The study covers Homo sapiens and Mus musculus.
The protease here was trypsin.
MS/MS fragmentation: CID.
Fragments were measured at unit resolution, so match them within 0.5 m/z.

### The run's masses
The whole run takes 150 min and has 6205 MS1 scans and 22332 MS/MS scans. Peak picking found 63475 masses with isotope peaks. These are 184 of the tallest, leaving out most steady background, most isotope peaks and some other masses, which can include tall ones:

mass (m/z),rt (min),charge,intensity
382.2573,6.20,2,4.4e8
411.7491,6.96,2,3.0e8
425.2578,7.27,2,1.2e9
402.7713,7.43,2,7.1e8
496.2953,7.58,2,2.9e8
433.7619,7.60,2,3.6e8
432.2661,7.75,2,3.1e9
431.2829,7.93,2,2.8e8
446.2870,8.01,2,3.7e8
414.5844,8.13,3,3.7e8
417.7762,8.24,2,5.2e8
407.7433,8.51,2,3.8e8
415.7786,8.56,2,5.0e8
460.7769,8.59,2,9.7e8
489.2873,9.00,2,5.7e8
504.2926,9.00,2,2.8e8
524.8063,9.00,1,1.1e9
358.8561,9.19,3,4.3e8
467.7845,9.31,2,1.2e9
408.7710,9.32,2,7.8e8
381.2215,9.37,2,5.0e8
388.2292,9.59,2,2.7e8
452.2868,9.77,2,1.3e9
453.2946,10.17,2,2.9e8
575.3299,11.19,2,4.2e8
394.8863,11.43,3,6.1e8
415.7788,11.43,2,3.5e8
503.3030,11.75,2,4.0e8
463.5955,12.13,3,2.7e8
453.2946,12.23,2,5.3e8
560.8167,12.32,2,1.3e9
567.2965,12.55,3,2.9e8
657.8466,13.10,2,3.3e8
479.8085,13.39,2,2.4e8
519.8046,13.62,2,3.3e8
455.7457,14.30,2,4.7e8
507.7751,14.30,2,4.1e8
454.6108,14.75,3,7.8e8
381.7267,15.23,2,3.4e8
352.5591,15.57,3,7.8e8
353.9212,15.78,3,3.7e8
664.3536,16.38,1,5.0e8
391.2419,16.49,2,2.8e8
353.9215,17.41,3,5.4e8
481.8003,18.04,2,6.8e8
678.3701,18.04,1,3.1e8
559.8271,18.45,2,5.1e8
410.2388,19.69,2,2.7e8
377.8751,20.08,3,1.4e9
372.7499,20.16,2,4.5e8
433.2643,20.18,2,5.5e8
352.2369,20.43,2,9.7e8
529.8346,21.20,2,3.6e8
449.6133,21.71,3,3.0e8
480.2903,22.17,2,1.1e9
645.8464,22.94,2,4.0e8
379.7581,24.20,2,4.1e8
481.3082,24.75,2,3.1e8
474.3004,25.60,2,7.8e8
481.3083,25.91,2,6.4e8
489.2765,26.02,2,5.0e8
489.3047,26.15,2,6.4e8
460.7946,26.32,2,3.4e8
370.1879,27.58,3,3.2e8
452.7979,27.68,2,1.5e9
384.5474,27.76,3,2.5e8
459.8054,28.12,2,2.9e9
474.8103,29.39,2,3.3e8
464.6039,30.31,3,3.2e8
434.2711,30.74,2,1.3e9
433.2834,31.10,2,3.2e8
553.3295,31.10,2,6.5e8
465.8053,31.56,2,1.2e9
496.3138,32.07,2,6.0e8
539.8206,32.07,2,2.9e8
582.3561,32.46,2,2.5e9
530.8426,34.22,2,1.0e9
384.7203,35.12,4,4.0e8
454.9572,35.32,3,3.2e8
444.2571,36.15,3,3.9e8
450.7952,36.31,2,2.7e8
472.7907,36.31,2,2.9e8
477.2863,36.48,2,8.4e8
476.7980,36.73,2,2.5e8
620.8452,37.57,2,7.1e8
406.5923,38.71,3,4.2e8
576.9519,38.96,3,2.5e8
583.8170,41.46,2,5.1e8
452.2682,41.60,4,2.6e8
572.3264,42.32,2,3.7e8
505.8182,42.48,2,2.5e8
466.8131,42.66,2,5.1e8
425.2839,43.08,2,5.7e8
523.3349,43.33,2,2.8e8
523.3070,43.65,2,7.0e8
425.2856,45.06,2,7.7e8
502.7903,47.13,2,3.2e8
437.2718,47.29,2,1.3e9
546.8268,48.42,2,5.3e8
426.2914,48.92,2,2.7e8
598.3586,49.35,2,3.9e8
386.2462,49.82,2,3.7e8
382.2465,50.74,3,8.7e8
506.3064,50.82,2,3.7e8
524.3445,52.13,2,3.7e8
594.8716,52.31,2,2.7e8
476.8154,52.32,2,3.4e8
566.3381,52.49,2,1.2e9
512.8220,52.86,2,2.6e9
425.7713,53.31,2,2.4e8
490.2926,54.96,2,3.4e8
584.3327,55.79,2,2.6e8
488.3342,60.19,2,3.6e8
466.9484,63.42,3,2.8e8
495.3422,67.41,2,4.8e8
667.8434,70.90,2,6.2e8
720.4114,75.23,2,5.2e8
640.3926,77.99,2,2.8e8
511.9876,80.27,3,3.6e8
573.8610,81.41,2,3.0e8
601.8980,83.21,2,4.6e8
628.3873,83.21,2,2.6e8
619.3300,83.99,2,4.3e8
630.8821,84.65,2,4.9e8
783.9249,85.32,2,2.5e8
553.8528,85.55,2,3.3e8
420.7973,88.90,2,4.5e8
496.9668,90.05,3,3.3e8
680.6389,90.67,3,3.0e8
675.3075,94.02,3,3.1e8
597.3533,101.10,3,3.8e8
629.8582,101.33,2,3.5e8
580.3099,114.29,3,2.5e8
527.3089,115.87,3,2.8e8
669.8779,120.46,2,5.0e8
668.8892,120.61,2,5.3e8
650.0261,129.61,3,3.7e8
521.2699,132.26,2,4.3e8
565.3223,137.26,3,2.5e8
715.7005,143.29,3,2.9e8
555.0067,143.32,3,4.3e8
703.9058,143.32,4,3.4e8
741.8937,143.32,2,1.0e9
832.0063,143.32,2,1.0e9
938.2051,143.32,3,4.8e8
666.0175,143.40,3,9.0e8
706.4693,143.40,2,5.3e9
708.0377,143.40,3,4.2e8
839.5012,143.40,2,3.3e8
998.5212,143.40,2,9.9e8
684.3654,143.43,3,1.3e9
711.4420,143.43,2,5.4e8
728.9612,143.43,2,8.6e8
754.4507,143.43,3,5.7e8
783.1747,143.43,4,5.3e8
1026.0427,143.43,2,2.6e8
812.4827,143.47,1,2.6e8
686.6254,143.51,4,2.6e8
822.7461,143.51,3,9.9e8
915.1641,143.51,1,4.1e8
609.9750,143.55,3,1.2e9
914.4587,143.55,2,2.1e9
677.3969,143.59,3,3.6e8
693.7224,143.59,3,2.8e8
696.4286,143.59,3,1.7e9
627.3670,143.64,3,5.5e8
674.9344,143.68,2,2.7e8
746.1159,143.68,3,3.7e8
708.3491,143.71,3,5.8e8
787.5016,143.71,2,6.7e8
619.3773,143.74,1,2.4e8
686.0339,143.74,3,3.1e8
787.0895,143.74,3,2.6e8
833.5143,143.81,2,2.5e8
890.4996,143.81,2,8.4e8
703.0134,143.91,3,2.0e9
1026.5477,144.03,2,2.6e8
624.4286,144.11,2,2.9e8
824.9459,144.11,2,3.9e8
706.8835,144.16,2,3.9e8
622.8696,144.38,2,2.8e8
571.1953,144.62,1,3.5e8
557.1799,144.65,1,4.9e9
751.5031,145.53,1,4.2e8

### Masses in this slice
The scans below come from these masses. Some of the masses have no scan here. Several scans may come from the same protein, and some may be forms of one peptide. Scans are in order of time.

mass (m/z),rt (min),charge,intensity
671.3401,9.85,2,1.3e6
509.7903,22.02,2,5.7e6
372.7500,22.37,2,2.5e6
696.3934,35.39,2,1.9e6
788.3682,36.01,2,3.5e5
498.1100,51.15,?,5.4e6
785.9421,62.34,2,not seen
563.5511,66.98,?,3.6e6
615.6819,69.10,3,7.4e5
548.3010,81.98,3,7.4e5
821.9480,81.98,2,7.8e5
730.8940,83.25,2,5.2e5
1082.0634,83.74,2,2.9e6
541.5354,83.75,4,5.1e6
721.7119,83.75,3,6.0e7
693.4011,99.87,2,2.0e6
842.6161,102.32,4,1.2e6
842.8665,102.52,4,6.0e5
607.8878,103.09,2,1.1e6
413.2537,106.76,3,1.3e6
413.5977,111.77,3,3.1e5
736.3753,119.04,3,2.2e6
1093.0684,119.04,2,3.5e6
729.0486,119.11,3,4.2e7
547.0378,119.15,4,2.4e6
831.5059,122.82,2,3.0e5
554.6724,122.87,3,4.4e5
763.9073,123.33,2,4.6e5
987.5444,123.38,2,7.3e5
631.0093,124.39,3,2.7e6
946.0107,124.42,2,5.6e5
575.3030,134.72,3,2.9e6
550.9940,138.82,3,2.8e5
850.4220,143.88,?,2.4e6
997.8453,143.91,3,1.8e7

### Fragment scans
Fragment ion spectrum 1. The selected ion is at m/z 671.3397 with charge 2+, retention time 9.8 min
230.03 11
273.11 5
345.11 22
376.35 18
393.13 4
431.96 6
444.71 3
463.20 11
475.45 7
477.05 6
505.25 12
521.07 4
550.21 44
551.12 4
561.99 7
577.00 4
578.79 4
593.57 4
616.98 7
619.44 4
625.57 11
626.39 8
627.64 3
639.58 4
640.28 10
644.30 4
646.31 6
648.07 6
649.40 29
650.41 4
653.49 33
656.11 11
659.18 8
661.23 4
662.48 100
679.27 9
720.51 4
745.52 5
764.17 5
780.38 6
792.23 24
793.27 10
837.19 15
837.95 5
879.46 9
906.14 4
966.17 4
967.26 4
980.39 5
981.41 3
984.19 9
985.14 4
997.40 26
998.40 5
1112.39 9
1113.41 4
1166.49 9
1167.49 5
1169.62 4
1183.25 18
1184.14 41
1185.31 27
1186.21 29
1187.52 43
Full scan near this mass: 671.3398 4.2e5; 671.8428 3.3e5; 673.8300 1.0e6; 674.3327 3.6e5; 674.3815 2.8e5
Rank 1: [TMT6plex]-DC[Carbamidomethyl]GTESSK[TMT6plex] - 99%
From: Phosphoglycerate kinase 1 (Pgk1, P09411)
Identified fragments:
| m/z | ion |
|---|---|
| 376.35 | y_1 |
| 463.20 | y_2 |
| 550.21 | y_3 |
| 679.27 | y_4 |
| 780.38 | y_5 |
| 997.40 | y_7 |
| 345.11 | b_1 |
| 505.25 | b_2 |
| 792.23 | b_5 |
| 966.17 | b_7 |
| 661.23 | y_4-18 |
| 980.39 | y_7-17 |
| 477.05 | a_2 |
| 662.48 | precursor-18^2 |
| 551.12 | y_3 isotope |
| 793.27 | b_5 isotope |
| 981.41 | y_7-17 isotope |
| 998.40 | y_7 isotope |

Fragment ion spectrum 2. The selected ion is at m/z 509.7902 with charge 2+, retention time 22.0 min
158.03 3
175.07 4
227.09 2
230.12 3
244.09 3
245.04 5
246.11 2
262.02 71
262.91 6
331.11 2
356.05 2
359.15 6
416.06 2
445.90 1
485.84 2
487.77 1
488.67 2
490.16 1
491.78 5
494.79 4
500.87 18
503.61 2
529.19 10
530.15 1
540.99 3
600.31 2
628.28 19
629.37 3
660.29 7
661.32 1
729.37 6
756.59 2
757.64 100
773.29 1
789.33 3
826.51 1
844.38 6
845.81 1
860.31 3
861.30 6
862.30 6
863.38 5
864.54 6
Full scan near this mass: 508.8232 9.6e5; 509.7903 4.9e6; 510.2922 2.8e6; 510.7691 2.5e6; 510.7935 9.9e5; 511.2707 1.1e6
Rank 1: [TMT6plex]-EGLVESR - 98%
From: DDHD domain containing 1 (Ddhd1, F8WIJ5)
Identified fragments:
| m/z | ion |
|---|---|
| 175.07 | y_1 |
| 262.02 | y_2 |
| 660.29 | y_6 |
| 359.15 | b_1 |
| 416.06 | b_2 |
| 529.19 | b_3 |
| 628.28 | b_4 |
| 844.38 | b_6 |
| 158.03 | y_1-17 |
| 244.09 | y_2-18 |
| 245.04 | y_2-17 |
| 331.11 | a_1 |
| 729.37 | a_5 |
| 500.87 | precursor-18^2 |
| 530.15 | b_3 isotope |
| 629.37 | b_4 isotope |
| 661.32 | y_6 isotope |

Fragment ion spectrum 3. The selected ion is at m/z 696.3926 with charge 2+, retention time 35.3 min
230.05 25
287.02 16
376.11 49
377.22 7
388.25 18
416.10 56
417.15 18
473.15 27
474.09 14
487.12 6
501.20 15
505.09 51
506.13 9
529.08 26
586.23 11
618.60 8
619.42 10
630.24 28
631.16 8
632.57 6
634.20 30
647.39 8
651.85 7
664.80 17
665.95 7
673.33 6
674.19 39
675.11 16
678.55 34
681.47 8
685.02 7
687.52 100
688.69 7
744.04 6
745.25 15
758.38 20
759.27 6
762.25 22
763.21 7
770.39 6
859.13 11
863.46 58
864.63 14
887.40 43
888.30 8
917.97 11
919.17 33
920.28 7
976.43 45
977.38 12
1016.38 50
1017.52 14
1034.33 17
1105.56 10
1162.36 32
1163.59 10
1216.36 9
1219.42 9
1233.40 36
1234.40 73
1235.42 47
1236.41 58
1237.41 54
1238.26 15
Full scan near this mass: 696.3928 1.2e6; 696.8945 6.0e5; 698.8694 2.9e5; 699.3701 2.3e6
Rank 1: [TMT6plex]-GELTQEEK[TMT6plex] - 99%
From: Ankyrin repeat and MYND domain-containing protein 2 (Ankmy2, Q3TPE9)
Identified fragments:
| m/z | ion |
|---|---|
| 376.11 | y_1 |
| 505.09 | y_2 |
| 634.20 | y_3 |
| 762.25 | y_4 |
| 863.46 | y_5 |
| 976.43 | y_6 |
| 1105.56 | y_7 |
| 287.02 | b_1 |
| 416.10 | b_2 |
| 529.08 | b_3 |
| 630.24 | b_4 |
| 758.38 | b_5 |
| 887.40 | b_6 |
| 1016.38 | b_7 |
| 487.12 | y_2-18 |
| 745.25 | y_4-17 |
| 388.25 | a_2 |
| 501.20 | a_3 |
| 687.52 | precursor-18^2 |
| 377.22 | y_1 isotope |
| 417.15 | b_2 isotope |
| 506.13 | y_2 isotope |
| 631.16 | b_4 isotope |
| 759.27 | b_5 isotope |
| 763.21 | y_4 isotope |
| 864.63 | y_5 isotope |
| 888.30 | b_6 isotope |
| 977.38 | y_6 isotope |
| 1017.52 | b_7 isotope |

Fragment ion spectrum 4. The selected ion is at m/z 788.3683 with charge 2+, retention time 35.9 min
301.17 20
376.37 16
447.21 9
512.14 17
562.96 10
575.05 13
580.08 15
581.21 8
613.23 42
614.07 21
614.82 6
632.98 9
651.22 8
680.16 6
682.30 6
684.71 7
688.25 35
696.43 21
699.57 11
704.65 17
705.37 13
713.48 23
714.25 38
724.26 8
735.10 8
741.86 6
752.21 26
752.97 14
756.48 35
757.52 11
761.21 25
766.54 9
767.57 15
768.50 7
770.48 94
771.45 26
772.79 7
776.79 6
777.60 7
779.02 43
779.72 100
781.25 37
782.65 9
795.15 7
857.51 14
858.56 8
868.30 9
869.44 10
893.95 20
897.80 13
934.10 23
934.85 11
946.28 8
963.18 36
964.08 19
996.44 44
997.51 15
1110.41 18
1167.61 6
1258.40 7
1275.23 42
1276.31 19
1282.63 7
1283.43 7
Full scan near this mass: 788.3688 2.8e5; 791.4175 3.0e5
Rank 1: [TMT6plex]-APNTPASGANGDGSM - 99%
From: Protease 1 (P15636, Achromobacter lyticus), a common contaminant
Identified fragments:
| m/z | ion |
|---|---|
| 580.08 | y_6 |
| 651.22 | y_7 |
| 795.15 | y_9 |
| 963.18 | y_11 |
| 1275.23 | y_14 |
| 301.17 | b_1 |
| 512.14 | b_3 |
| 613.23 | b_4 |
| 781.25 | b_6 |
| 868.30 | b_7 |
| 996.44 | b_9 |
| 1110.41 | b_10 |
| 1167.61 | b_11 |
| 1282.63 | b_12 |
| 562.96 | y_6-17 |
| 946.28 | y_11-17 |
| 1258.40 | y_14-17 |
| 682.30 | a_5 |
| 779.02 | precursor-18^2 |
| 614.07 | b_4 isotope |
| 964.08 | y_11 isotope |
| 997.51 | b_9 isotope |
| 1276.31 | y_14 isotope |

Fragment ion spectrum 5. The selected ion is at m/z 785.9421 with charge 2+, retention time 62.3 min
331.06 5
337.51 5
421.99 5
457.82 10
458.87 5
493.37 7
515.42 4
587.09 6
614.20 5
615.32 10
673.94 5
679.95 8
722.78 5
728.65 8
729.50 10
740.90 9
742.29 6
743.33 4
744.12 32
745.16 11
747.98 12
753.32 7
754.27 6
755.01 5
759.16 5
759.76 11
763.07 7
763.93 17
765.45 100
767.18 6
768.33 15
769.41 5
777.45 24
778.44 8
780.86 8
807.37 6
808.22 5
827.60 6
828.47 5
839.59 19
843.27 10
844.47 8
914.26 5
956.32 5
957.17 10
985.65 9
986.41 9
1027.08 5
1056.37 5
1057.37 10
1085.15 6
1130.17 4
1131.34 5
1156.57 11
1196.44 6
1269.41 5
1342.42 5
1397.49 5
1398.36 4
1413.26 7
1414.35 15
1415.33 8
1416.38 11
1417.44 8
Rank 1: [TMT6plex]-EQQEVAAAVIQR - 98%
From: Calmodulin-binding transcription activator 2 (Camta2, Q80Y50) (or a close relative)
Identified fragments:
| m/z | ion |
|---|---|
| 515.42 | y_4 |
| 827.60 | y_8 |
| 615.32 | b_3 |
| 744.12 | b_4 |
| 843.27 | b_5 |
| 985.65 | b_7 |
| 1056.37 | b_8 |
| 331.06 | a_1 |
| 745.16 | b_4 isotope |

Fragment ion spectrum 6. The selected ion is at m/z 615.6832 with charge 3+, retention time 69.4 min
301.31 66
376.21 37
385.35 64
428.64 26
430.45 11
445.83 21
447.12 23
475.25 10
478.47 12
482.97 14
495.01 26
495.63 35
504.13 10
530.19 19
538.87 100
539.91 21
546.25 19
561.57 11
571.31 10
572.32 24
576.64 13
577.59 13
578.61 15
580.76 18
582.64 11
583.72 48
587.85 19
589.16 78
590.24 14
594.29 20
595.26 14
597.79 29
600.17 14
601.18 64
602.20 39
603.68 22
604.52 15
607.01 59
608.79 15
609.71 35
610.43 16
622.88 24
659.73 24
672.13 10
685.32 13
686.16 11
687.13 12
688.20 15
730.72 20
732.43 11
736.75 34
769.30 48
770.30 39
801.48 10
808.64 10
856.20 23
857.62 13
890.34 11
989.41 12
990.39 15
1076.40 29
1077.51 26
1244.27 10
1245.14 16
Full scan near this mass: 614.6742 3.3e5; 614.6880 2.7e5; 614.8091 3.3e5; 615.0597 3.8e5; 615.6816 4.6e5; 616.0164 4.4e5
Rank 1: [TMT6plex]-C[Carbamidomethyl]QASTIVSPAPGAK[TMT6plex] - 99%
From: Eukaryotic translation initiation factor 2D (Eif2d, Q61211)
Identified fragments:
| m/z | ion |
|---|---|
| 376.21 | y_1 |
| 447.12 | y_2 |
| 504.13 | y_3 |
| 601.18 | y_4 |
| 301.31 | y_4^2 |
| 672.13 | y_5 |
| 769.30 | y_6 |
| 385.35 | y_6^2 |
| 856.20 | y_7 |
| 428.64 | y_7^2 |
| 478.47 | y_8^2 |
| 589.16 | b_3 |
| 890.34 | b_6 |
| 989.41 | b_7 |
| 495.63 | b_7^2 |
| 1076.40 | b_8 |
| 538.87 | b_8^2 |
| 622.88 | b_10^2 |
| 609.71 | precursor-18^3 |
| 590.24 | b_3 isotope |

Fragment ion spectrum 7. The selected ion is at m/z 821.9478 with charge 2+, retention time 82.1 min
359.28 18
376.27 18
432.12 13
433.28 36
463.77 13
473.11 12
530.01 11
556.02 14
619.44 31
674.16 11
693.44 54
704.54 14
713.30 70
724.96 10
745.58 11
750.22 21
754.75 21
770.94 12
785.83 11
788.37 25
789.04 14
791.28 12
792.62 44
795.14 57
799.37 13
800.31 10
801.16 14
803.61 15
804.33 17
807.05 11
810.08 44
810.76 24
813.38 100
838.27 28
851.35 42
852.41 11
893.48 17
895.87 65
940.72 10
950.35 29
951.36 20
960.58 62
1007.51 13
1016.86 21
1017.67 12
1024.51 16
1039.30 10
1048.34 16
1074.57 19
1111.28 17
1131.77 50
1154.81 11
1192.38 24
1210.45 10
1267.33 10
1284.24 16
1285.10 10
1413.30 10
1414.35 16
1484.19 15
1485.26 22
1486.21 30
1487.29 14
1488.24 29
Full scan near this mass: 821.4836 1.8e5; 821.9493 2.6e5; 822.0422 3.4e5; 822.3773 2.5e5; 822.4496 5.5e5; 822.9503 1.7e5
Rank 1: [TMT6plex]-ENGYVTMSVGK[TMT6plex] - 99%
From: Iduronate 2-sulfatase (Ids, Q08890)
Identified fragments:
| m/z | ion |
|---|---|
| 376.27 | y_1 |
| 433.28 | y_2 |
| 619.44 | y_4 |
| 750.22 | y_5 |
| 851.35 | y_6 |
| 950.35 | y_7 |
| 359.28 | b_1 |
| 473.11 | b_2 |
| 693.44 | b_4 |
| 792.62 | b_5 |
| 893.48 | b_6 |
| 1024.51 | b_7 |
| 1210.45 | b_9 |
| 1007.51 | b_7-17 |
| 813.38 | precursor-18^2 |
| 852.41 | y_6 isotope |
| 951.36 | y_7 isotope |

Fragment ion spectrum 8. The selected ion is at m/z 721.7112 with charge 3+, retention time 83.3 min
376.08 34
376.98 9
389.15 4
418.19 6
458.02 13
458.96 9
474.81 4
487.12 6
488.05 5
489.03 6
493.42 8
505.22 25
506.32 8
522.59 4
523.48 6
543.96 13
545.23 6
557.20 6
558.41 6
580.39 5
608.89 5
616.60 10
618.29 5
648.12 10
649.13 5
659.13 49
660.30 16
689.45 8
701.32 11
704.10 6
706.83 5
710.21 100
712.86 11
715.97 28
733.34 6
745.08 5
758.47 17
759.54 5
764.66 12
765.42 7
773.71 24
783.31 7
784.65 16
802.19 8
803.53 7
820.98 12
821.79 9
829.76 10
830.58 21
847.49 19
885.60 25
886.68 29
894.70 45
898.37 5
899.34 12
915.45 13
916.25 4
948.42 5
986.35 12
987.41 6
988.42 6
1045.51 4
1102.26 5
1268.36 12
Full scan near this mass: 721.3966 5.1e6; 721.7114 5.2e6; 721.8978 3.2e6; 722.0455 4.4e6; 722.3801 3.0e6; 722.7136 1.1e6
Rank 1: [TMT6plex]-TSPTEGLADNTNDLEK[TMT6plex] - 99%
From: Calcium-transporting ATPase (Atp2b3, Q0VF55)
Identified fragments:
| m/z | ion |
|---|---|
| 376.08 | y_1 |
| 505.22 | y_2 |
| 618.29 | y_3 |
| 733.34 | y_4 |
| 847.49 | y_5 |
| 948.42 | y_6 |
| 474.81 | y_6^2 |
| 710.21 | y_11^2 |
| 418.19 | b_2 |
| 802.19 | b_6 |
| 915.45 | b_7 |
| 986.35 | b_8 |
| 659.13 | b_11^2 |
| 829.76 | b_14^2 |
| 894.70 | b_15^2 |
| 1045.51 | y_7-17 |
| 706.83 | b_12-18^2 |
| 820.98 | b_14-18^2 |
| 885.60 | b_15-18^2 |
| 376.98 | y_1 isotope |
| 506.32 | y_2 isotope |
| 987.41 | b_8 isotope |

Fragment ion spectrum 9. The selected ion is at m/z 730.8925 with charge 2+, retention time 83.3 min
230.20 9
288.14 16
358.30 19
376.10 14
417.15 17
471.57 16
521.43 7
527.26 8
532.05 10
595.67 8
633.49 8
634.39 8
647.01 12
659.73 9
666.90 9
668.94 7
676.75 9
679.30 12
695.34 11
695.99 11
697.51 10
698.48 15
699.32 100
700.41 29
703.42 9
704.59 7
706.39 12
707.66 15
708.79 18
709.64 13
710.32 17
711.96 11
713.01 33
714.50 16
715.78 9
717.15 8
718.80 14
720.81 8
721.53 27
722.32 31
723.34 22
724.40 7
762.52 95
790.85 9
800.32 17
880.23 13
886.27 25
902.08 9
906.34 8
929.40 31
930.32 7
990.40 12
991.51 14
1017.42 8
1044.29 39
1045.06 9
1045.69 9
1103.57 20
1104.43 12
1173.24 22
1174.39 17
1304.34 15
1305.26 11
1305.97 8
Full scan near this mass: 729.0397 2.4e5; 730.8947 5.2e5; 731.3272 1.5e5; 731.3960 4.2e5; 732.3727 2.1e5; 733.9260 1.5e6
Rank 1: [TMT6plex]-QILDTEDELR - 99%
From: Dual specificity calcium/calmodulin-dependent 3',5'-cyclic nucleotide phosphodiesterase 1B (Pde1b, Q01065)
Identified fragments:
| m/z | ion |
|---|---|
| 288.14 | y_2 |
| 417.15 | y_3 |
| 532.05 | y_4 |
| 762.52 | y_6 |
| 990.40 | y_8 |
| 1103.57 | y_9 |
| 358.30 | b_1 |
| 699.32 | b_4 |
| 800.32 | b_5 |
| 929.40 | b_6 |
| 1044.29 | b_7 |
| 700.41 | b_4 isotope |
| 930.32 | b_6 isotope |
| 1104.43 | y_9 isotope |

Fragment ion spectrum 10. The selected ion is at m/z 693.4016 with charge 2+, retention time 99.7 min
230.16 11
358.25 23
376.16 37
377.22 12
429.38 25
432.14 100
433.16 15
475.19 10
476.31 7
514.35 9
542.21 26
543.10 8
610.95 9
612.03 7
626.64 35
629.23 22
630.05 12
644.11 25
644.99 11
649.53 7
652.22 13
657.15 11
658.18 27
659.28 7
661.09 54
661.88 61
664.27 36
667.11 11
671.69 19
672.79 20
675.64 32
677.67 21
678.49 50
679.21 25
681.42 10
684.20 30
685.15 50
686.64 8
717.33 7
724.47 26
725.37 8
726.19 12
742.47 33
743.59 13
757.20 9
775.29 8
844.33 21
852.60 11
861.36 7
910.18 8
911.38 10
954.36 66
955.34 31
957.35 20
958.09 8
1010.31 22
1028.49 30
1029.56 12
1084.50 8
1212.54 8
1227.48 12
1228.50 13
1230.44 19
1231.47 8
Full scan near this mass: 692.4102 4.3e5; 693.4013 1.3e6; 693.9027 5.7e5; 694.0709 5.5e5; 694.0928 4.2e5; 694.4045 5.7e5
Rank 1: [TMT6plex]-QALSIPDSLGR - 99%
From: Calmodulin-binding transcription activator 2 (Camta2, Q80Y50)
Identified fragments:
| m/z | ion |
|---|---|
| 432.14 | y_4 |
| 644.11 | y_6 |
| 757.20 | y_7 |
| 844.33 | y_8 |
| 957.35 | y_9 |
| 1028.49 | y_10 |
| 358.25 | b_1 |
| 429.38 | b_2 |
| 542.21 | b_3 |
| 629.23 | b_4 |
| 742.47 | b_5 |
| 954.36 | b_7 |
| 724.47 | b_5-18 |
| 514.35 | a_3 |
| 684.20 | precursor-18^2 |
| 685.15 | precursor-17^2 |
| 433.16 | y_4 isotope |
| 543.10 | b_3 isotope |
| 644.99 | y_6 isotope |
| 743.59 | b_5 isotope |
| 955.34 | b_7 isotope |
| 1029.56 | y_10 isotope |

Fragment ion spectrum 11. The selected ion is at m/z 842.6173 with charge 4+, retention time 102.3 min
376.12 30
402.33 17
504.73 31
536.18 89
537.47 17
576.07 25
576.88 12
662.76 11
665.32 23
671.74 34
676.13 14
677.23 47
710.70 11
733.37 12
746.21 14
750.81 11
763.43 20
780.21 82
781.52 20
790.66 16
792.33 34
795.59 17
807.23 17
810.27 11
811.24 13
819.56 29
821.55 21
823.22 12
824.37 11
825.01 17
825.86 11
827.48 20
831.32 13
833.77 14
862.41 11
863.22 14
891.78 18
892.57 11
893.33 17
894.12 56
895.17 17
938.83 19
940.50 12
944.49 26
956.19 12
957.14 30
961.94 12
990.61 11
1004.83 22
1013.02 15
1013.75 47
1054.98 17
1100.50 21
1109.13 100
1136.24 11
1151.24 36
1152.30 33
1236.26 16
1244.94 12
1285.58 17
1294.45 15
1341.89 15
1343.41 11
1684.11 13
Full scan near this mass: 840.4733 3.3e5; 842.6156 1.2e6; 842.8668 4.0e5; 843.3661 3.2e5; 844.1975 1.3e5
Rank 1: [TMT6plex]-DGFQC[Carbamidomethyl]GPC[Carbamidomethyl]PDGYTGNGITC[Carbamidomethyl]SDVDEC[Carbamidomethyl]K[TMT6plex] - 90%
From: Thrombospondin-4 (Thbs4, Q9Z1T2)
Identified fragments:
| m/z | ion |
|---|---|
| 376.12 | y_1 |
| 536.18 | y_2 |
| 665.32 | y_3 |
| 780.21 | y_4 |
| 671.74 | y_9^2 |
| 893.33 | y_14^2 |
| 1109.13 | y_18^2 |
| 677.23 | b_4 |
| 894.12 | b_6 |
| 1151.24 | b_8 |
| 792.33 | b_12^2 |
| 957.14 | b_16^2 |
| 1013.75 | b_17^2 |
| 1244.94 | b_21^2 |
| 1294.45 | b_22^2 |
| 1054.98 | b_18-18^2 |
| 1285.58 | b_22-18^2 |
| 895.17 | b_6 isotope |
| 1152.30 | b_8 isotope |

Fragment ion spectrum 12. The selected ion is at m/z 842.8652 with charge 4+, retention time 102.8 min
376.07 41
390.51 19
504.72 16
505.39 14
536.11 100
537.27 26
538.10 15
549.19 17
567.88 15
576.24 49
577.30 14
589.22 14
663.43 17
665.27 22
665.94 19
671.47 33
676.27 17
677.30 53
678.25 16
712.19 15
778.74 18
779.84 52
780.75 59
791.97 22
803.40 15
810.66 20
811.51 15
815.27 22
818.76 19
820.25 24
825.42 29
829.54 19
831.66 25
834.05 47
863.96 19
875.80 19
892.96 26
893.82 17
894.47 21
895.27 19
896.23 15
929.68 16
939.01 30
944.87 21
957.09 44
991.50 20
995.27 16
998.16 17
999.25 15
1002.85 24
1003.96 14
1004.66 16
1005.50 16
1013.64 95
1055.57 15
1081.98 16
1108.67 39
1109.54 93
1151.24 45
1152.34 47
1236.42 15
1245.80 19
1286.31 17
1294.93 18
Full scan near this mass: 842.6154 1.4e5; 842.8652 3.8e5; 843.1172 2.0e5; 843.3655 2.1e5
Rank 1: [TMT6plex]-DGFQC[Carbamidomethyl]GPC[Carbamidomethyl]PDGYTGNGITC[Carbamidomethyl]SDVDEC[Carbamidomethyl]K[TMT6plex] via the M+1 peak - 90%; else [TMT6plex]-DGFQC[Carbamidomethyl]GPC[Carbamidomethyl]PDGYTGN[Deamidated]GITC[Carbamidomethyl]SDVDEC[Carbamidomethyl]K[TMT6plex] - 10%
A deamidated peptide is hard to tell from a heavier isotope of the unmodified one.
From: Thrombospondin-4 (Thbs4, Q9Z1T2)
Identified fragments under the best match:
| m/z | ion |
|---|---|
| 376.07 | y_1 |
| 536.11 | y_2 |
| 665.27 | y_3 |
| 892.96 | y_14^2 |
| 1002.85 | y_16^2 |
| 1108.67 | y_18^2 |
| 549.19 | b_3 |
| 677.30 | b_4 |
| 894.47 | b_6 |
| 991.50 | b_7 |
| 1151.24 | b_8 |
| 576.24 | b_8^2 |
| 957.09 | b_16^2 |
| 1013.64 | b_17^2 |
| 820.25 | b_5-17 |
| 537.27 | y_2 isotope |
| 678.25 | b_4 isotope |

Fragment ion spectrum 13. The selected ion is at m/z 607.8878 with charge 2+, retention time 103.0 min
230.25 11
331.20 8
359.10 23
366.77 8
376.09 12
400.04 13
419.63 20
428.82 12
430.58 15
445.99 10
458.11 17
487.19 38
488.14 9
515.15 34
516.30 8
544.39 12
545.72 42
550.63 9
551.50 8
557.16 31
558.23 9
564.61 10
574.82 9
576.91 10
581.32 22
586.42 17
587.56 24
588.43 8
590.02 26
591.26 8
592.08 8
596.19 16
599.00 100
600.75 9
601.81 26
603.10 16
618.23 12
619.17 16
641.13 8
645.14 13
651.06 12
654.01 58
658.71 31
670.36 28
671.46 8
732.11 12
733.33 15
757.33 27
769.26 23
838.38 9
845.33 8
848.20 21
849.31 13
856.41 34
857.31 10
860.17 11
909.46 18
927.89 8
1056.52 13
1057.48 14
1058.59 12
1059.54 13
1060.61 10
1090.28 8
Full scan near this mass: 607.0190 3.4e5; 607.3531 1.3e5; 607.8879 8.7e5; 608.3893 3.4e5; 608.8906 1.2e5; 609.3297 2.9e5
Rank 1: [TMT6plex]-EVVIVSAIR - 99%
From: Acetyl-CoA acetyltransferase, mitochondrial (Acat1, Q8QZT1)
Identified fragments:
| m/z | ion |
|---|---|
| 757.33 | y_7 |
| 856.41 | y_8 |
| 428.82 | y_8^2 |
| 458.11 | b_2 |
| 557.16 | b_3 |
| 670.36 | b_4 |
| 909.46 | b_7-18 |
| 359.10 | b_1 or y_3 |
| 838.38 | b_6-18 or y_8-18 |
| 599.00 | precursor-18^2 |
| 558.23 | b_3 isotope |
| 671.46 | b_4 isotope |
| 857.31 | y_8 isotope |

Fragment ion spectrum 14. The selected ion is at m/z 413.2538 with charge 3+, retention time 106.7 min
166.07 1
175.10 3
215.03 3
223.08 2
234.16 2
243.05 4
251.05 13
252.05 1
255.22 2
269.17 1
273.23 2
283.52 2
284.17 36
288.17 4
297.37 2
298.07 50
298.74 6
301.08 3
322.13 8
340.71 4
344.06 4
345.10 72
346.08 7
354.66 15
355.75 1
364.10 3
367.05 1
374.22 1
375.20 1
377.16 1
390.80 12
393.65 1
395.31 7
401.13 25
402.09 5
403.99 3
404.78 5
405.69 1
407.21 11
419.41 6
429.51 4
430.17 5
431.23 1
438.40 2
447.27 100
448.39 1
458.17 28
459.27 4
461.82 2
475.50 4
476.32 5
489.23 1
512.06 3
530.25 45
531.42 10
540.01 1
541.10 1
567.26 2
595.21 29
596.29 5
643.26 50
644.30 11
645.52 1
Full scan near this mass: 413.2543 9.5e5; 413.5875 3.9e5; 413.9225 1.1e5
Rank 1: [TMT6plex]-DLHLEILR - 99%
From: Coiled-coil domain-containing 92B (CCDC92B, A0A8I5KY20, Homo sapiens)
Identified fragments:
| m/z | ion |
|---|---|
| 175.10 | y_1 |
| 288.17 | y_2 |
| 401.13 | y_3 |
| 530.25 | y_4 |
| 643.26 | y_5 |
| 322.13 | y_5^2 |
| 390.80 | y_6^2 |
| 447.27 | y_7^2 |
| 345.10 | b_1 |
| 458.17 | b_2 |
| 595.21 | b_3 |
| 298.07 | b_3^2 |
| 354.66 | b_4^2 |
| 430.17 | a_2 |
| 407.21 | precursor-18^3 |
| 402.09 | y_3 isotope |
| 459.27 | b_2 isotope |
| 531.42 | y_4 isotope |
| 596.29 | b_3 isotope |
| 644.30 | y_5 isotope |

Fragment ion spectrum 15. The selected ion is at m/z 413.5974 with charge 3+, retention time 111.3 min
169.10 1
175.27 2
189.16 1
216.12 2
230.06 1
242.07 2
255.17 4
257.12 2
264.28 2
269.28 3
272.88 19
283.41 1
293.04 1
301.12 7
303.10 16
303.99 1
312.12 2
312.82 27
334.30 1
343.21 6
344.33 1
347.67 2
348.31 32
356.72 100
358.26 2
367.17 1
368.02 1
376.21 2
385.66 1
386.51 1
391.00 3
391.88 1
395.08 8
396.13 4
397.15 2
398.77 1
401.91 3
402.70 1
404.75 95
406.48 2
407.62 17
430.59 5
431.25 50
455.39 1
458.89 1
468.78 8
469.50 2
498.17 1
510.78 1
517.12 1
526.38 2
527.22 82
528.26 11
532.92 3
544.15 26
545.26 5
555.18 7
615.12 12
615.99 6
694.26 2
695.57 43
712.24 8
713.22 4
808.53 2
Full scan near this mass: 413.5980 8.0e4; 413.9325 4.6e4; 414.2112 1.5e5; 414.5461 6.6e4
Rank 1: [TMT6plex]-LALPALQQR - 99%
From: Histone deacetylase 4 (Hdac4, Q6NZM9)
Identified fragments:
| m/z | ion |
|---|---|
| 303.10 | y_2 |
| 431.25 | y_3 |
| 216.12 | y_3^2 |
| 544.15 | y_4 |
| 272.88 | y_4^2 |
| 615.12 | y_5 |
| 712.24 | y_6 |
| 356.72 | y_6^2 |
| 343.21 | b_1 |
| 527.22 | b_3 |
| 312.82 | b_4^2 |
| 695.57 | b_5 |
| 348.31 | b_5^2 |
| 808.53 | b_6 |
| 404.75 | b_6^2 |
| 468.78 | b_7^2 |
| 532.92 | b_8^2 |
| 407.62 | precursor-18^3 |
| 528.26 | b_3 isotope |
| 545.26 | y_4 isotope |
| 615.99 | y_5 isotope |
| 713.22 | y_6 isotope |

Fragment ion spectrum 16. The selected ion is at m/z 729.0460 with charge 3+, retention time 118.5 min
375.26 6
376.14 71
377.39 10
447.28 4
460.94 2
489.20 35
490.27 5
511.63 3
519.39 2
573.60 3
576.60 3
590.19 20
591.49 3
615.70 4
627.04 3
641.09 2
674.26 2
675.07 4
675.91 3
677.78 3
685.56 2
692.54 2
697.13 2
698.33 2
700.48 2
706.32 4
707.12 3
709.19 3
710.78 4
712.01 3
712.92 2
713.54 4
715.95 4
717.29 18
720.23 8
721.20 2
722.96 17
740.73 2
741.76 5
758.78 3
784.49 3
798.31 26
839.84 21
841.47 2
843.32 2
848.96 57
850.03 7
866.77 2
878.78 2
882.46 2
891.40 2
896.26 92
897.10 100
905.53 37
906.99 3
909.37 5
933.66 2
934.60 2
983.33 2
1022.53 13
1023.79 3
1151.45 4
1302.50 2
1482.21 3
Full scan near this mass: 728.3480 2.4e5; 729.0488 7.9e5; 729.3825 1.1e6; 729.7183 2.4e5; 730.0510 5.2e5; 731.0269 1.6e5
Rank 1: [TMT6plex]-NYTDDAIETDDLTIK[TMT6plex] - 99%
From: Proteasome subunit alpha type-7 (Psma7, Q9Z2U0)
Identified fragments:
| m/z | ion |
|---|---|
| 376.14 | y_1 |
| 489.20 | y_2 |
| 674.26 | y_10^2 |
| 909.37 | b_6 |
| 1022.53 | b_7 |
| 511.63 | b_7^2 |
| 1151.45 | b_8 |
| 741.76 | b_11^2 |
| 798.31 | b_12^2 |
| 848.96 | b_13^2 |
| 905.53 | b_14^2 |
| 896.26 | b_14-18^2 |
| 590.19 | y_3 or b_3-18 |
| 839.84 | y_13^2 or b_13-18^2 |
| 490.27 | y_2 isotope |

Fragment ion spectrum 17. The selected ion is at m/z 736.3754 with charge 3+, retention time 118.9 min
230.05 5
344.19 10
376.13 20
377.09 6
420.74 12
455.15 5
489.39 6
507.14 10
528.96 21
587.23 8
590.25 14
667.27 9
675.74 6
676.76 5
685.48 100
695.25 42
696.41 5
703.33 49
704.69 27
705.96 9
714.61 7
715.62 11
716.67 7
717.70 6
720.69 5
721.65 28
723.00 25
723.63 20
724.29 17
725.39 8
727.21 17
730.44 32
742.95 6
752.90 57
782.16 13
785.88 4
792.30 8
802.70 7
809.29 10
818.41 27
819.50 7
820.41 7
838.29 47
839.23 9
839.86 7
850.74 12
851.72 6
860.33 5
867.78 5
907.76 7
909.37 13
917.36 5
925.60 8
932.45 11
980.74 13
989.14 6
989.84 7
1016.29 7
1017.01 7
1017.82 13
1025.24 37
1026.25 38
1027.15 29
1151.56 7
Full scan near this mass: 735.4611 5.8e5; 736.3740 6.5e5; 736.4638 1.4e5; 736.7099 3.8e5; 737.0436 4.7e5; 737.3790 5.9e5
Against scan 16, this peptide measures about 21.99 Da heavier. The peaks in common include scan 16's b_6, b_8, y_1 and y_2. Moved by the same mass, divided by the ion's charge: scan 16's b_11^2 to 752.90, b_12^2 to 809.29, y_10^2 to 685.48.
Rank 1: [TMT6plex]-NYTDDAIETDDLTIK[TMT6plex], carrying a sodium ion in place of a proton (+21.982 Da) at an undetermined site - 90%
From: Proteasome subunit alpha type-7 (Psma7, Q9Z2U0)
Identified fragments:
| m/z | ion |
|---|---|
| 376.13 | y_1 |
| 489.39 | y_2 |
| 590.25 | y_3 |
| 703.33 | y_4 |
| 818.41 | y_5 |
| 528.96 | y_7^2 |
| 685.48 | y_10^2 |
| 742.95 | y_11^2 |
| 932.45 | y_14^2 |
| 344.19 | b_1 |
| 507.14 | b_2 |
| 838.29 | b_5 |
| 909.37 | b_6 |
| 1151.56 | b_8 |
| 695.25 | b_10^2 |
| 752.90 | b_11^2 |
| 809.29 | b_12^2 |
| 850.74 | y_13^2 or b_13-18^2 |
| 730.44 | precursor-18^3 |
| 377.09 | y_1 isotope |
| 819.50 | y_5 isotope |
| 839.23 | b_5 isotope |

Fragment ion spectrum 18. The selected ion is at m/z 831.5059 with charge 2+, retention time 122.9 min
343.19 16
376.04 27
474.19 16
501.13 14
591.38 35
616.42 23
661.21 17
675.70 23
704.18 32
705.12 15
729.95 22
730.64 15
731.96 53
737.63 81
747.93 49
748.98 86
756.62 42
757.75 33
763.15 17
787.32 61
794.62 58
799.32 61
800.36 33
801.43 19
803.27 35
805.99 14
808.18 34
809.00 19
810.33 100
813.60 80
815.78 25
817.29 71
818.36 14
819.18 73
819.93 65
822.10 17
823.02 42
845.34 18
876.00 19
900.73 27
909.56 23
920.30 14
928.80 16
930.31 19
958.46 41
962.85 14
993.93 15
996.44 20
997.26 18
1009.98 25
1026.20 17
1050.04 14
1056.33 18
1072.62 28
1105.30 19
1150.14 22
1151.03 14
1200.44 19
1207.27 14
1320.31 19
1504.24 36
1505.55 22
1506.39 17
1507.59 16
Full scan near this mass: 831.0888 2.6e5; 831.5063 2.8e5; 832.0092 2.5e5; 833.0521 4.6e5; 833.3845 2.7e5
Rank 1: [TMT6plex]-MTQAAILIQSK[TMT6plex] - 99%
From: Calmodulin-binding transcription activator 2 (Camta2, Q80Y50) (or a close relative)
Identified fragments:
| m/z | ion |
|---|---|
| 376.04 | y_1 |
| 591.38 | y_3 |
| 704.18 | y_4 |
| 817.29 | y_5 |
| 930.31 | y_6 |
| 501.13 | y_7^2 |
| 1072.62 | y_8 |
| 1200.44 | y_9 |
| 661.21 | b_4 |
| 731.96 | b_5 |
| 845.34 | b_6 |
| 958.46 | b_7 |
| 822.10 | precursor-18^2 |
| 705.12 | y_4 isotope |
| 818.36 | y_5 isotope |

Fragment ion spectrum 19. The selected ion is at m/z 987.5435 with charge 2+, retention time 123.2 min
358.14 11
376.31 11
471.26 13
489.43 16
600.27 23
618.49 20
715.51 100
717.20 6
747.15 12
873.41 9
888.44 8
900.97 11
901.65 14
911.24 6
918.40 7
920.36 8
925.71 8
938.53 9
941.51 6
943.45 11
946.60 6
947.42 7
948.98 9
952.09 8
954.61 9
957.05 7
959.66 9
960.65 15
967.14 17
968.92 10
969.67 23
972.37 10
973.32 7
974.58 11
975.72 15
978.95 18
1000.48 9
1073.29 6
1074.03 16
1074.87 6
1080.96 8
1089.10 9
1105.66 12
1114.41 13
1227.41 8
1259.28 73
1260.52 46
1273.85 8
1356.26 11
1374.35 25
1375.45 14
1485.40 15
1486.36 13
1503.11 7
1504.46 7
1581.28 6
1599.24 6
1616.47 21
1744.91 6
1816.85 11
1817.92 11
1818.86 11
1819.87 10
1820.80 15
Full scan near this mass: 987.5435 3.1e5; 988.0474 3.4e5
Rank 1: [TMT6plex]-QLEN[Deamidated]GEVNIEELK[TMT6plex] - 99%
From: Dual specificity calcium/calmodulin-dependent 3',5'-cyclic nucleotide phosphodiesterase 1B (Pde1b, Q01065)
Identified fragments:
| m/z | ion |
|---|---|
| 376.31 | y_1 |
| 489.43 | y_2 |
| 618.49 | y_3 |
| 747.15 | y_4 |
| 974.58 | y_6 |
| 1259.28 | y_9 |
| 358.14 | b_1 |
| 471.26 | b_2 |
| 600.27 | b_3 |
| 715.51 | b_4 |
| 1000.48 | b_7 |
| 1114.41 | b_8 |
| 1227.41 | b_9 |
| 873.41 | a_6 |

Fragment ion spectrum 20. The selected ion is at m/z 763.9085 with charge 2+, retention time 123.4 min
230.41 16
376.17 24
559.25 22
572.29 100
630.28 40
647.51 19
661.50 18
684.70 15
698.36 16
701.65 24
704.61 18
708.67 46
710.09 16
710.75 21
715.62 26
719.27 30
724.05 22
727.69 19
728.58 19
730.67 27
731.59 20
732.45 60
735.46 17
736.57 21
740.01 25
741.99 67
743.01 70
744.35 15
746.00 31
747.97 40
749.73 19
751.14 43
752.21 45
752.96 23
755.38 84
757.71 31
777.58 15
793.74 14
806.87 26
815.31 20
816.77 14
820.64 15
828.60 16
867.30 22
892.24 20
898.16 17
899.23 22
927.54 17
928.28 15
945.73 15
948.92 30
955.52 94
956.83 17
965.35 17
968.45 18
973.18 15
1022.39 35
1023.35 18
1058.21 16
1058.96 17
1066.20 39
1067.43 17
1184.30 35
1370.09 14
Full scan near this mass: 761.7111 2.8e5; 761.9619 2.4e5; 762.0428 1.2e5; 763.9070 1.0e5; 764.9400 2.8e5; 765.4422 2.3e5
Rank 1: [TMT6plex]-LSEAPLDSFYR - 90%
From: UDP-glucose:glycoprotein glucosyltransferase 1 (Uggt2, E9Q4X2)
Identified fragments:
| m/z | ion |
|---|---|
| 572.29 | y_4 |
| 968.45 | y_8 |
| 1184.30 | y_10 |
| 559.25 | b_3 |
| 630.28 | b_4 |
| 955.52 | b_7 |

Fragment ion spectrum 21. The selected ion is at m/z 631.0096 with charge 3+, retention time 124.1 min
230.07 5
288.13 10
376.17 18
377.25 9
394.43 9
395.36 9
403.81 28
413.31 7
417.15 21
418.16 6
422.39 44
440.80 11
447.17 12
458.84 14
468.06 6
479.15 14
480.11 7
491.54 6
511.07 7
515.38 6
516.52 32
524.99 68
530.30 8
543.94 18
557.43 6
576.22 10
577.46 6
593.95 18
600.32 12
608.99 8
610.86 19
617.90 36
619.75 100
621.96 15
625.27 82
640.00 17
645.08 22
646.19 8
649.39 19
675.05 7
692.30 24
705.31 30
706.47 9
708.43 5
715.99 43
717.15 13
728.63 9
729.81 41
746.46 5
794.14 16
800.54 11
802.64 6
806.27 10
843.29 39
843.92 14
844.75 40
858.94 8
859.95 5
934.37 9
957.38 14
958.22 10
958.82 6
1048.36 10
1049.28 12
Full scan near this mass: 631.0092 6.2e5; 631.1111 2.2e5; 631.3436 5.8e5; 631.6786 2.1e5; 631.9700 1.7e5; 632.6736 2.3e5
Rank 1: [TMT6plex]-AFSGLTQNPESIELR - 99%
From: Thrombospondin-4 (Thbs4, Q9Z1T2)
Identified fragments:
| m/z | ion |
|---|---|
| 288.13 | y_2 |
| 417.15 | y_3 |
| 530.30 | y_4 |
| 746.46 | y_6 |
| 843.29 | y_7 |
| 422.39 | y_7^2 |
| 957.38 | y_8 |
| 479.15 | y_8^2 |
| 593.95 | y_10^2 |
| 705.31 | b_5 |
| 806.27 | b_6 |
| 934.37 | b_7 |
| 1048.36 | b_8 |
| 524.99 | b_8^2 |
| 802.64 | b_13^2 |
| 858.94 | b_14^2 |
| 600.32 | y_5-17 |
| 413.31 | y_7-18^2 |
| 458.84 | b_7-18^2 |
| 625.27 | precursor-18^3 |
| 418.16 | y_3 isotope |
| 706.47 | b_5 isotope |
| 958.22 | y_8 isotope |

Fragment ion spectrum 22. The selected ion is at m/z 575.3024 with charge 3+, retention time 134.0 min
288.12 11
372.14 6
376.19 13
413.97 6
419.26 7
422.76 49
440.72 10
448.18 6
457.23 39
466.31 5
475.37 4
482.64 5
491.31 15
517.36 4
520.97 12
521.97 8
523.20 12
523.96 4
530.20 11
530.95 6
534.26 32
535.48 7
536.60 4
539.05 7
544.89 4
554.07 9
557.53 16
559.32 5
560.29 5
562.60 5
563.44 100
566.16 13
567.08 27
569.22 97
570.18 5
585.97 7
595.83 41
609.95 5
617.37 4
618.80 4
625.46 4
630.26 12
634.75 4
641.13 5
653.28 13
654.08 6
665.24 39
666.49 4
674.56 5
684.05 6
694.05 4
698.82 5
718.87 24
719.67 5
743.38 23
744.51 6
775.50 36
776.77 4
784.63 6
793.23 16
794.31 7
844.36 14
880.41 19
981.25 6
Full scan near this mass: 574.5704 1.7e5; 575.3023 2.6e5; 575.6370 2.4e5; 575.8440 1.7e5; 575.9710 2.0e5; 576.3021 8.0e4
Rank 1: [TMT6plex]-EVTALTSQMDMLR - 99%
From: CAP-Gly domain-containing linker protein 2 (Clip2, Q9Z0H8)
Identified fragments:
| m/z | ion |
|---|---|
| 288.12 | y_2 |
| 419.26 | y_3 |
| 534.26 | y_4 |
| 665.24 | y_5 |
| 793.23 | y_6 |
| 880.41 | y_7 |
| 440.72 | y_7^2 |
| 491.31 | y_8^2 |
| 559.32 | b_3 |
| 630.26 | b_4 |
| 743.38 | b_5 |
| 844.36 | b_6 |
| 422.76 | b_6^2 |
| 466.31 | b_7^2 |
| 530.20 | b_8^2 |
| 595.83 | b_9^2 |
| 653.28 | b_10^2 |
| 718.87 | b_11^2 |
| 775.50 | b_12^2 |
| 457.23 | b_7-18^2 |
| 569.22 | precursor-18^3 |
| 744.51 | b_5 isotope |
| 794.31 | y_6 isotope |

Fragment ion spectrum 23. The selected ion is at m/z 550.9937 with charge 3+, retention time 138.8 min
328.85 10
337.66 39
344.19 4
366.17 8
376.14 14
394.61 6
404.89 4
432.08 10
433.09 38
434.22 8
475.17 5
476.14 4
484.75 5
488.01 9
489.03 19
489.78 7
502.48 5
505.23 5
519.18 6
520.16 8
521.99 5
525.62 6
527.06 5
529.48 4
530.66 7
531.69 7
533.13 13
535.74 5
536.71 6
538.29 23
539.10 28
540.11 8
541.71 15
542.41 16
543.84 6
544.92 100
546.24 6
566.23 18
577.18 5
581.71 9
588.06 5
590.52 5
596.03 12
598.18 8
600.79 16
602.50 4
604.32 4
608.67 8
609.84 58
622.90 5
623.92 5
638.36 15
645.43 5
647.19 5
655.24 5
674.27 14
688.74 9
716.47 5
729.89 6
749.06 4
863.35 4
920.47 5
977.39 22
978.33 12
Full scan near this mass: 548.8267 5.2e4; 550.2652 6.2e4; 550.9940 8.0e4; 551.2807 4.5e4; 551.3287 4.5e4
Rank 1: [TMT6plex]-IIFLM[Oxidation]GGPGSGK[TMT6plex] - 99%
From: Adenylate kinase isoenzyme 5 (Ak5, Q920P5)
Identified fragments:
| m/z | ion |
|---|---|
| 376.14 | y_1 |
| 433.09 | y_2 |
| 520.16 | y_3 |
| 577.18 | y_4 |
| 674.27 | y_5 |
| 337.66 | y_5^2 |
| 366.17 | y_6^2 |
| 394.61 | y_7^2 |
| 598.18 | y_10^2 |
| 716.47 | b_4 |
| 863.35 | b_5 |
| 920.47 | b_6 |
| 977.39 | b_7 |
| 489.03 | b_7^2 |
| 538.29 | b_8^2 |
| 566.23 | b_9^2 |
| 609.84 | b_10^2 |
| 638.36 | b_11^2 |
| 600.79 | b_10-18^2 |
| 544.92 | precursor-18^3 |
| 434.22 | y_2 isotope |
| 978.33 | b_7 isotope |

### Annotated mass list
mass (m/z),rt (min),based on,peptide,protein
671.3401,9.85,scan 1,[TMT6plex]-DC[Carbamidomethyl]GTESSK[TMT6plex],Pgk1
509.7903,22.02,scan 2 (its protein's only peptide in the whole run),[TMT6plex]-EGLVESR,Ddhd1 (rests on one peptide)
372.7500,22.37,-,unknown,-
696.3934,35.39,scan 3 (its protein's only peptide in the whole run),[TMT6plex]-GELTQEEK[TMT6plex],Ankmy2 (rests on one peptide)
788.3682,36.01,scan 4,[TMT6plex]-APNTPASGANGDGSM,"Protease 1 (P15636) of Achromobacter lyticus, a contaminant"
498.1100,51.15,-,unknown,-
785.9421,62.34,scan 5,[TMT6plex]-EQQEVAAAVIQR,Camta2 (or a close relative)
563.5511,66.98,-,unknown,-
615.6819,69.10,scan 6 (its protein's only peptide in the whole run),[TMT6plex]-C[Carbamidomethyl]QASTIVSPAPGAK[TMT6plex],Eif2d (rests on one peptide)
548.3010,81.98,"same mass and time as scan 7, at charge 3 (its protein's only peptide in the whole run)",[TMT6plex]-ENGYVTMSVGK[TMT6plex],Ids (rests on one peptide)
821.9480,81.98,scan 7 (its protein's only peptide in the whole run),[TMT6plex]-ENGYVTMSVGK[TMT6plex],Ids (rests on one peptide)
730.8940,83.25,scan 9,[TMT6plex]-QILDTEDELR,Pde1b
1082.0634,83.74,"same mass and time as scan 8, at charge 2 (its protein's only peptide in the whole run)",[TMT6plex]-TSPTEGLADNTNDLEK[TMT6plex],Atp2b3 (rests on one peptide)
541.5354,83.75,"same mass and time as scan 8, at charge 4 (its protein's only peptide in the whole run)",[TMT6plex]-TSPTEGLADNTNDLEK[TMT6plex],Atp2b3 (rests on one peptide)
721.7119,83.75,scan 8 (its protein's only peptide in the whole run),[TMT6plex]-TSPTEGLADNTNDLEK[TMT6plex],Atp2b3 (rests on one peptide)
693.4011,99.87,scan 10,[TMT6plex]-QALSIPDSLGR,Camta2
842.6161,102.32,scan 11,[TMT6plex]-DGFQC[Carbamidomethyl]GPC[Carbamidomethyl]PDGYTGNGITC[Carbamidomethyl]SDVDEC[Carbamidomethyl]K[TMT6plex],Thbs4
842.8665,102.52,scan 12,[TMT6plex]-DGFQC[Carbamidomethyl]GPC[Carbamidomethyl]PDGYTGNGITC[Carbamidomethyl]SDVDEC[Carbamidomethyl]K[TMT6plex] via the M+1 peak,Thbs4
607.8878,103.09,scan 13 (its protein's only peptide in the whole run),[TMT6plex]-EVVIVSAIR,Acat1 (rests on one peptide)
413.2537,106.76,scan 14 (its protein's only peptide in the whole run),[TMT6plex]-DLHLEILR,CCDC92B (rests on one peptide)
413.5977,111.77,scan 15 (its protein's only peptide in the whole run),[TMT6plex]-LALPALQQR,Hdac4 (rests on one peptide)
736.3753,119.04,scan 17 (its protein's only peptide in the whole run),"[TMT6plex]-NYTDDAIETDDLTIK[TMT6plex], carrying a sodium ion in place of a proton (+21.982 Da) at an undetermined site",Psma7 (rests on one peptide)
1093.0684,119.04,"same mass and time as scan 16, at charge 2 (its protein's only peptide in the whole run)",[TMT6plex]-NYTDDAIETDDLTIK[TMT6plex],Psma7 (rests on one peptide)
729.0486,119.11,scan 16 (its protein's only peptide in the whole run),[TMT6plex]-NYTDDAIETDDLTIK[TMT6plex],Psma7 (rests on one peptide)
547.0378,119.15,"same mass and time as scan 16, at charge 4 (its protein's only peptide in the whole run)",[TMT6plex]-NYTDDAIETDDLTIK[TMT6plex],Psma7 (rests on one peptide)
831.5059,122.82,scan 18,[TMT6plex]-MTQAAILIQSK[TMT6plex],Camta2 (or a close relative)
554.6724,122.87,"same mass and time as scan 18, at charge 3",[TMT6plex]-MTQAAILIQSK[TMT6plex],Camta2 (or a close relative)
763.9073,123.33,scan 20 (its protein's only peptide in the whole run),[TMT6plex]-LSEAPLDSFYR,Uggt2 (rests on one peptide)
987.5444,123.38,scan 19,[TMT6plex]-QLEN[Deamidated]GEVNIEELK[TMT6plex],Pde1b
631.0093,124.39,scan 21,[TMT6plex]-AFSGLTQNPESIELR,Thbs4
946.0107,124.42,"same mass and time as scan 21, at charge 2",[TMT6plex]-AFSGLTQNPESIELR,Thbs4
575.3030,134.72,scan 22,[TMT6plex]-EVTALTSQMDMLR,Clip2
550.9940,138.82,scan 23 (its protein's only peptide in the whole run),[TMT6plex]-IIFLM[Oxidation]GGPGSGK[TMT6plex],Ak5 (rests on one peptide)
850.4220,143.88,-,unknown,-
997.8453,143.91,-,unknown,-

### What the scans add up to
- Scans 5, 10 and 18: 3 peptides of Calmodulin-binding transcription activator 2 (Camta2, Q80Y50). These scans cover residues 788-798, 1075-1086 and 1107-1117 of its 1208 residues. 2 of the peptides could also come from a close relative.
- Scans 9 and 19: 2 peptides of Dual specificity calcium/calmodulin-dependent 3',5'-cyclic nucleotide phosphodiesterase 1B (Pde1b, Q01065). These scans cover residues 44-56 and 76-85 of its 535 residues.
- Scans 11, 12 and 21: 2 peptides of Thrombospondin-4 (Thbs4, Q9Z1T2). These scans cover residues 161-175 and 308-333 of its 963 residues.